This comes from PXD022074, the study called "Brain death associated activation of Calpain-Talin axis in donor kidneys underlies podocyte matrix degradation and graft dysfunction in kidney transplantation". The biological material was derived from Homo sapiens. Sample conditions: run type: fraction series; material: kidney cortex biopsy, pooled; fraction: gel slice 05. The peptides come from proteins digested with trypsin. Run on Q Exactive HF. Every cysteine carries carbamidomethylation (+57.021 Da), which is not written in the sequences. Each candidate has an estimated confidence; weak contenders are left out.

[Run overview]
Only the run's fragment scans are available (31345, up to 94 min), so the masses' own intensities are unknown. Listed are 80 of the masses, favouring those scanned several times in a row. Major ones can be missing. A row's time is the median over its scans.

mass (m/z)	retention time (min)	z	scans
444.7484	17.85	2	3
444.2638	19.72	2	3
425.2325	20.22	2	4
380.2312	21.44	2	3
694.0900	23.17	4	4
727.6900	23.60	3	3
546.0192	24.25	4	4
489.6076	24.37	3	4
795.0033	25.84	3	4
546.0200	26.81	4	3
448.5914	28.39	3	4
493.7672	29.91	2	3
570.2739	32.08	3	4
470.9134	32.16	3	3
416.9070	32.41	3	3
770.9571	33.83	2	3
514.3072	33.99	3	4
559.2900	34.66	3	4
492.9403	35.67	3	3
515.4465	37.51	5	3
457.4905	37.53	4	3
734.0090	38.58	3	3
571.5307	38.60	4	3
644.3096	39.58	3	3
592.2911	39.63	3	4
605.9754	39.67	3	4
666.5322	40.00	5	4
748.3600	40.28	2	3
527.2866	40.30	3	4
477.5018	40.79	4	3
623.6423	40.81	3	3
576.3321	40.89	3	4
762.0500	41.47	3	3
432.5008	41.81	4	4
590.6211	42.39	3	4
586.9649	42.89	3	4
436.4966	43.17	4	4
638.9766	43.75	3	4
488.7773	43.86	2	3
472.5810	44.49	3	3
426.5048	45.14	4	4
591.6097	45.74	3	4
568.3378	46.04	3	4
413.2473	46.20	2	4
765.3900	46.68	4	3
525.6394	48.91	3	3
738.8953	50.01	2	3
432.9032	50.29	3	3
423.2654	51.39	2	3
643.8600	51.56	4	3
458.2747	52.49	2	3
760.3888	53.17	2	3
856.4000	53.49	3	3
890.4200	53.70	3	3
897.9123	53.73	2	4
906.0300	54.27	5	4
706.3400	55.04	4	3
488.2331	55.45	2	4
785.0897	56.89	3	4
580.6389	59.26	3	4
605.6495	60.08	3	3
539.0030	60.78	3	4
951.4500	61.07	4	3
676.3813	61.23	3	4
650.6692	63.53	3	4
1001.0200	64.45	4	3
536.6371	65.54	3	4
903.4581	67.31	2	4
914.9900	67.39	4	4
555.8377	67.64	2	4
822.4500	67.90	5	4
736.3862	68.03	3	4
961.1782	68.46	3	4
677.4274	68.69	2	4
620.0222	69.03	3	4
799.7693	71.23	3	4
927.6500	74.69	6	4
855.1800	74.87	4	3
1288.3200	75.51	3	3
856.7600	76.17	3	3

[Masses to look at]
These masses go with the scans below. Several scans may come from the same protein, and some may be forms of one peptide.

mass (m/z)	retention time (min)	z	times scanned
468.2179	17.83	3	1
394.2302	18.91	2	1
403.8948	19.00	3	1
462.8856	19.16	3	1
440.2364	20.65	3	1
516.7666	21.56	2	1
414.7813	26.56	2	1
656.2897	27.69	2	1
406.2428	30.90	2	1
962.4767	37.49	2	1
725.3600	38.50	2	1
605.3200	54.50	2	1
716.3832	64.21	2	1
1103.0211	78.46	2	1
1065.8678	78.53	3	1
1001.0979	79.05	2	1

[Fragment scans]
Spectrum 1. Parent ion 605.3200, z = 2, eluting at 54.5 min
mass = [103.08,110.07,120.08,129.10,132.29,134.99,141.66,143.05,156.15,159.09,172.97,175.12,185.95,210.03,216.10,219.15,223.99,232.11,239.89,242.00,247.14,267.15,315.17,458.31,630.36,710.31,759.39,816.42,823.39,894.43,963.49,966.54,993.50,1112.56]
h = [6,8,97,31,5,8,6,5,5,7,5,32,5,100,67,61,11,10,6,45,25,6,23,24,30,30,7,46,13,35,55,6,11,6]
Peak annotations: y1 175.12; y4 458.31; y6 630.36; y8 816.42; y9 963.49; b2 247.14; a2 219.15; imm F 120.08
ID: VFFGEGDGIIR
Probability correct: 0.99
Probable co-eluting peptide: TNVALMCMLR, 2+, precursor 604.80. Ions: b2 216.10; b3 315.17; y5 710.31; y7 894.43; y8 993.50

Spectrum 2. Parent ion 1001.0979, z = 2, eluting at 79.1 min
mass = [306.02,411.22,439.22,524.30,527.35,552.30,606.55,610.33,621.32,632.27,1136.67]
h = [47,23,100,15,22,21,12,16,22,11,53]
Peak annotations: y5 527.35; y10 1136.67; b4 439.22; b5 552.30; b6-H2O 621.32; a4 411.22; a5 524.30; int PYVLH 610.33
ID: [Gln->pyro-Glu]-QDLVISLLPYVLHPLVAK
Probability correct: 0.60

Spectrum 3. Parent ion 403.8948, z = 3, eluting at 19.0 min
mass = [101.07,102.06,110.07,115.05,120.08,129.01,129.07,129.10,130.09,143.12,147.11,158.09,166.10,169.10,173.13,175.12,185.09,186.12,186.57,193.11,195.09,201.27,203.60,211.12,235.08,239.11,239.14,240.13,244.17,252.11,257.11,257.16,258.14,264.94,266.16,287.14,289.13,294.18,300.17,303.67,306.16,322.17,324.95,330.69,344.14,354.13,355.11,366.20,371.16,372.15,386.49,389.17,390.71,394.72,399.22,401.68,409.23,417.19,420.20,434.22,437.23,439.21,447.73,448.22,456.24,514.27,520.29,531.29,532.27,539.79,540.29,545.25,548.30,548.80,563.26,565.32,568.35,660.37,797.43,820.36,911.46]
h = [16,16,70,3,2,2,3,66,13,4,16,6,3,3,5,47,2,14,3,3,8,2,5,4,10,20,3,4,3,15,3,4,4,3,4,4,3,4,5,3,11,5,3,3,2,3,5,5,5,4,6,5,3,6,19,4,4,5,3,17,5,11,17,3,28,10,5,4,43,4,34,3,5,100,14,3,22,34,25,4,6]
Peak annotations: y1 175.12; y4 532.27; y5 660.37; y5++ 330.69; y6 797.43; y6++ 399.22; y7 911.46; y7++ 456.24; y8++ 520.29; y9++ 548.80; y9+++ 366.20; y1-NH3 158.09; y2-NH3 287.14; y4-H2O 514.27; y5-NH3++ 322.17; y7-NH3++ 447.73; y9-H2O++ 539.79; y9-NH3++ 540.29; a2 143.12; int GK 186.12; int KE-H2O 240.13; int NH 252.11; int KE 258.14; int HK 266.16; int GKN 300.17; int GKNH 437.23; imm E 102.06; imm H 110.07
ID: IGKNHKEVER
Probability correct: 0.99

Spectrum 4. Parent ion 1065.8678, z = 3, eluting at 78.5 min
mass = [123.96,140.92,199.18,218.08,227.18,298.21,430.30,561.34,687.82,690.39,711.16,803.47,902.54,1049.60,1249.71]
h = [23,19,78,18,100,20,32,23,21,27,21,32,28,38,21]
Peak annotations: y4 430.30; y5 561.34; y6 690.39; y7 803.47; y8 902.54; y9 1049.60; y11 1249.71; b2 227.18; b3 298.21; b12++ 687.82; a2 199.18
ID: ILALDM[Oxidation]EHYSNAGASLDESLFVIEMGLLK
Probability correct: 0.90

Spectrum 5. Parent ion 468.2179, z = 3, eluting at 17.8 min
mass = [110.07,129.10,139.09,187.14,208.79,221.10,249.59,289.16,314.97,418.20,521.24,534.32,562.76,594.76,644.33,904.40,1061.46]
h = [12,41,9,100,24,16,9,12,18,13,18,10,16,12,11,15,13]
Peak annotations: y2 289.16; y3 418.20; y7 904.40; y8++ 521.24; y9++ 594.76; y9-CH4SO++ 562.76; a2 187.14; imm H 110.07
ID: TIM[Oxidation]HDENKENR
Probability correct: 0.99

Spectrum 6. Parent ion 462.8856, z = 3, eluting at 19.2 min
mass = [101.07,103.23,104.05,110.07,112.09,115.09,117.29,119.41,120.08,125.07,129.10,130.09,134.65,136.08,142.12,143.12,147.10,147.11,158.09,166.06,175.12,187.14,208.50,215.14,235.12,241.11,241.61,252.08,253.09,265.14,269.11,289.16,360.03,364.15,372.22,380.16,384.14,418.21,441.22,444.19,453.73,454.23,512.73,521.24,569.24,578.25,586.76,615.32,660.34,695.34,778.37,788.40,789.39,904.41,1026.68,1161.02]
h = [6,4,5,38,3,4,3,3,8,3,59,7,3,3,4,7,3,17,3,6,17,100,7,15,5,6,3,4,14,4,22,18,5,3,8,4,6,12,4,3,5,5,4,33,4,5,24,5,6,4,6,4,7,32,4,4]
Relative to scan 5, this peptide measures about 16.00 Da lighter. Shared peaks include scan 5's y2, y3, y7 and y8++. Shifted by that mass, divided by the ion's charge: that scan's y9++ to 586.76.
Peak annotations: y1 175.12; y2 289.16; y3 418.21; y5 660.34; y6 789.39; y7 904.41; y8++ 521.24; y9++ 586.76; b2 215.14; b6++ 364.15; y1-NH3 158.09; y4-NH3++ 265.14; y7-NH3++ 444.19; y8-NH3++ 512.73; y9-NH3++ 578.25; a2 187.14; int MH-CO 241.11; int HD 253.09; int MH 269.11; int MHD 384.14; imm M 104.05; imm H 110.07; imm R-NH3 112.09
ID: TIMHDENKENR
Probability correct: 0.99

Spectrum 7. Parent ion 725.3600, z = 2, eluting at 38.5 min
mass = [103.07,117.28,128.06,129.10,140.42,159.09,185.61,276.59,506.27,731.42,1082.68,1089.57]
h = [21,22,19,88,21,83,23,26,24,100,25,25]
Peak annotations: y4 506.27; y6 731.42; y10 1089.57; imm W 159.09
ID: SSWSEAAPKPFSR
Probability correct: 0.90

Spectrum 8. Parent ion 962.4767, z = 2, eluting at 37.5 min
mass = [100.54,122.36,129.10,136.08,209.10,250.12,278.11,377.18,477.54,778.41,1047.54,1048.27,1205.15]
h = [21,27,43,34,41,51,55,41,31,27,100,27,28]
Peak annotations: y9 1047.54; b2 278.11; b3 377.18; y1-H2O 129.10; a2 250.12; imm Y 136.08
ID: NYVDGAEKPGVNEQLYK
Probability correct: 0.60

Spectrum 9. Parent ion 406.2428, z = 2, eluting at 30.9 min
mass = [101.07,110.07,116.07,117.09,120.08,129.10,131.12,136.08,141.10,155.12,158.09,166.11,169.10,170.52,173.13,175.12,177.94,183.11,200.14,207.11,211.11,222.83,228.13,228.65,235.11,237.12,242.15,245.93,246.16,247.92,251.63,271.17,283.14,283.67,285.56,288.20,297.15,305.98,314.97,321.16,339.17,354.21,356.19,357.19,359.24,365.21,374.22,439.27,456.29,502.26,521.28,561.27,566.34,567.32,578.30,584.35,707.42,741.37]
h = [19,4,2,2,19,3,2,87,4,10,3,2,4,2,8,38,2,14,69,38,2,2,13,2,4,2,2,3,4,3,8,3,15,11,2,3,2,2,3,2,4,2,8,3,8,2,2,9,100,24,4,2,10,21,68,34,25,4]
Peak annotations: y1 175.12; y2 288.20; y3 359.24; y4 456.29; y4++ 228.65; y5 584.35; b2 228.13; b3 356.19; y1-NH3 158.09; y2-NH3 271.17; y4-NH3 439.27; y5-NH3 567.32; b2-NH3 211.11; a2 200.14; int PA-CO 141.10; int PA 169.10; int QPA 297.15; imm Q 101.07
ID: NLQPALR
Probability correct: 0.99

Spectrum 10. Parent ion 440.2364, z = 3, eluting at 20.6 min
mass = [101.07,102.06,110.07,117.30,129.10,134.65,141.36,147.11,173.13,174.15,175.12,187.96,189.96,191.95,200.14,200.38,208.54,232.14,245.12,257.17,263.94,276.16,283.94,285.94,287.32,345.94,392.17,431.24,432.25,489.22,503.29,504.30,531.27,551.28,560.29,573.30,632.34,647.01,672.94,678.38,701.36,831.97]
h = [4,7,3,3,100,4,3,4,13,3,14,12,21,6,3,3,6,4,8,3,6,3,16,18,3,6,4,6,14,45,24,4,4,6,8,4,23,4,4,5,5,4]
Peak annotations: y1 175.12; y4 432.25; y5 503.29; y6 632.34; y8++ 431.24; y10++ 560.29; b2 200.14; y10-H2O++ 551.28; imm E 102.06
ID: AKEETKEAGSLR
Probability correct: 0.99

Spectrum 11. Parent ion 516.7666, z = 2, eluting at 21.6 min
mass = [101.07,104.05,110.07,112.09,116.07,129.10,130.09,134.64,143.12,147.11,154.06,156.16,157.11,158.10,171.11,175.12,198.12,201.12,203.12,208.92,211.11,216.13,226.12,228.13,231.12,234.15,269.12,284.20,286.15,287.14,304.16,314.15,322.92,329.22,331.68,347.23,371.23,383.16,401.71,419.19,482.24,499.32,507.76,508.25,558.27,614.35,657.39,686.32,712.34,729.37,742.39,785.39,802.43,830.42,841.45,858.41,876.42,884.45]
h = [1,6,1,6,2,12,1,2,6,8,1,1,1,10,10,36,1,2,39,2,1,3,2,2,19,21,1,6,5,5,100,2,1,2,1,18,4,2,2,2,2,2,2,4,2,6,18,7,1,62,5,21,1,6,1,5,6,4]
Peak annotations: y1 175.12; y2 304.16; y3 419.19; y6++ 401.71; b2 231.12; b5 614.35; b6 729.37; b7 858.41; y1-H2O 157.11; y2-H2O 286.15; y2-NH3 287.14; y4-NH3 558.27; y5-NH3 686.32; y6-NH3 785.39; y7-NH3 884.45; a2 203.12; a7 830.42; precursor-H2O++ 507.76; precursor-NH3++ 508.25; int VQ 228.13; imm Q 101.07; imm M 104.05; imm R-NH3 112.09
ID: MVVQRDER
Probability correct: 0.95

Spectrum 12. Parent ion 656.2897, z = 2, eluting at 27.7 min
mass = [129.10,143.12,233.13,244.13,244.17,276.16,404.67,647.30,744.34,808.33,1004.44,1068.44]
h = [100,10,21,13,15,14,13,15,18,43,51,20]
Peak annotations: y6 808.33; y6++ 404.67; y8 1068.44; b2 244.13; y6-CH4SO 744.34
ID: KDPYPEEMM[Oxidation]R
Probability correct: 0.30
Also possible: KDPYPEEM[Oxidation]MR (prob. 0.30)
Positional isomers that this scan does not fully resolve.

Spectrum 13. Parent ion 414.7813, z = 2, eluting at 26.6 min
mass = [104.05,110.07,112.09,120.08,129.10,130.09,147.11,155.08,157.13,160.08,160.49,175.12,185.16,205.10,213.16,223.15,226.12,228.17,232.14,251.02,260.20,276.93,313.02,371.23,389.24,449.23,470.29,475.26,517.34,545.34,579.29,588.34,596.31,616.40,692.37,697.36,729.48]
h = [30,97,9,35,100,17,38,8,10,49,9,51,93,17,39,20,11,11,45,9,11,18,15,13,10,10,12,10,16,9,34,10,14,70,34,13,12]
Peak annotations: y1 147.11; y2 260.20; y3 389.24; y4 517.34; y5 616.40; y6 729.48; b2 213.16; y1-H2O 129.10; y1-NH3 130.09; y3-H2O 371.23; a2 185.16; int IVKE 470.29
ID: VIVKELK
Probability correct: 0.99

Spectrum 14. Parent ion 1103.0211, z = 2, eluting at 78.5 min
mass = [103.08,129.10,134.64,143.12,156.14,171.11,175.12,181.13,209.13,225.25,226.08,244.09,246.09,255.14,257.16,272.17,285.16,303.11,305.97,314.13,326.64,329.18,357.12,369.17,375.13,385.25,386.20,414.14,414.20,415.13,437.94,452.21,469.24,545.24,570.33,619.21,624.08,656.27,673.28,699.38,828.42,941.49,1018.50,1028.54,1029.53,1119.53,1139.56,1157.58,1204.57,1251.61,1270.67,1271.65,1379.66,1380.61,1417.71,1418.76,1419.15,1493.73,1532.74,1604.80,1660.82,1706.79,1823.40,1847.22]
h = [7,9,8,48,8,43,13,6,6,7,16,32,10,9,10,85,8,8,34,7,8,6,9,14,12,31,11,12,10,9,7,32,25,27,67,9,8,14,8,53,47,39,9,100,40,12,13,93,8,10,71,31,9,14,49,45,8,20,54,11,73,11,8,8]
Peak annotations: y1 175.12; y2 272.17; y3 385.25; y5 570.33; y6 699.38; y7 828.42; y8 941.49; y9 1028.54; y10 1157.58; y11 1270.67; y13 1532.74; y15 1660.82; b2 171.11; b4 414.20; b5 545.24; y2-NH3 255.14; y10-H2O 1139.56; b7-NH3 656.27; a2 143.12; a4 386.20; int EN-H2O 226.08; int EN 244.09; int NM 246.09; int NMG 303.11; int ENM-H2O 357.12; int ENM 375.13
ID: GLENMGADFLESLEEGQLPR
Probability correct: 0.90

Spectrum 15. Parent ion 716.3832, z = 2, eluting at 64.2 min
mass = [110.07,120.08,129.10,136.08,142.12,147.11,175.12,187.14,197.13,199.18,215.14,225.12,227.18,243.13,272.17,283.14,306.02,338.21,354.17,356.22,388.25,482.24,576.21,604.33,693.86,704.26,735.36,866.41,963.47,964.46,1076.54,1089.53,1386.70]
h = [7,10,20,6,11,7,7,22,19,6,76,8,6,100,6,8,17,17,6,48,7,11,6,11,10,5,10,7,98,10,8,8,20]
Peak annotations: y1 147.11; y3 388.25; y5 604.33; y6 735.36; y7 866.41; y8 963.47; y8++ 482.24; b2 243.13; b3 356.22; y1-H2O 129.10; b2-H2O 225.12; b3-H2O 338.21; a2 215.14; int IL-CO 199.18; int IL 227.18; int PMMTD 576.21
ID: EILLPMMTDQLK
Probability correct: 0.99

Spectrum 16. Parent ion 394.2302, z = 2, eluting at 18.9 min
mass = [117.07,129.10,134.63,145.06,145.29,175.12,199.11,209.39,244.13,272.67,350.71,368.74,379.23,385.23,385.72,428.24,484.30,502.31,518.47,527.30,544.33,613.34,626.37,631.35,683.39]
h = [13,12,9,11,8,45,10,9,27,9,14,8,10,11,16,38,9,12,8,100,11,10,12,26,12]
Peak annotations: y1 175.12; y4 544.33; y4++ 272.67; y6++ 350.71; b2 145.06; b3 244.13; b6 613.34; y3-NH3 428.24; y4-NH3 527.30; y5-NH3 626.37; y6-NH3 683.39; a2 117.07; precursor-H2O++ 385.23; precursor-NH3++ 385.72
ID: SGVVNRR
Probability correct: 0.95

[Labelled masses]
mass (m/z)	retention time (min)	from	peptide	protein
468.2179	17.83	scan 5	TIM[Oxidation]HDENKENR	DOCK1
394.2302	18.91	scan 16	SGVVNRR	TJP1
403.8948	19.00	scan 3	IGKNHKEVER	TJP1
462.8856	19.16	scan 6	TIMHDENKENR	DOCK1
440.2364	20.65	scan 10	AKEETKEAGSLR	KDM3B
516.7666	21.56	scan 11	MVVQRDER	TJP1
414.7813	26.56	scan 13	VIVKELK	LMTK2
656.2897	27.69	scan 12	KDPYPEEMM[Oxidation]R (only a guess)	TJP1, if the peptide is right
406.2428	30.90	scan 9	NLQPALR	SLC28A1
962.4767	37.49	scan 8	NYVDGAEKPGVNEQLYK (uncertain)	DOCK1, if the peptide is right
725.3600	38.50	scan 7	SSWSEAAPKPFSR	SLC28A1
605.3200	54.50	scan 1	VFFGEGDGIIR	AOX1
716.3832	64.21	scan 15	EILLPMMTDQLK	DOCK1
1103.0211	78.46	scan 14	GLENMGADFLESLEEGQLPR	SLC28A1
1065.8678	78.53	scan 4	ILALDM[Oxidation]EHYSNAGASLDESLFVIEMGLLK	AOX1
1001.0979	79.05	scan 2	[Gln->pyro-Glu]-QDLVISLLPYVLHPLVAK (uncertain)	AASS, if the peptide is right

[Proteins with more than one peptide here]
- Scans 1 and 4: 2 peptides of Aldehyde oxidase (AOX1, Q06278). These scans cover residues 447-457 and 865-893 of its 1338 residues.
- Scans 3, 11 and 16: 3 peptides of Tight junction protein 1 (TJP1, Q07157). These scans cover residues 144-150, 258-265 and 562-571 of its 1748 residues. Scan 12 may belong here too.
- Scans 5, 6 and 15: 2 peptides of Dedicator of cytokinesis protein 1 (DOCK1, Q14185). These scans cover residues 857-868 and 1186-1196 of its 1865 residues. Scan 8 may belong here too.
- Scans 7, 9 and 14: 3 peptides of Sodium/nucleoside cotransporter 1 (SLC28A1, O00337). These scans cover residues 20-39, 49-61 and 64-70 of its 649 residues.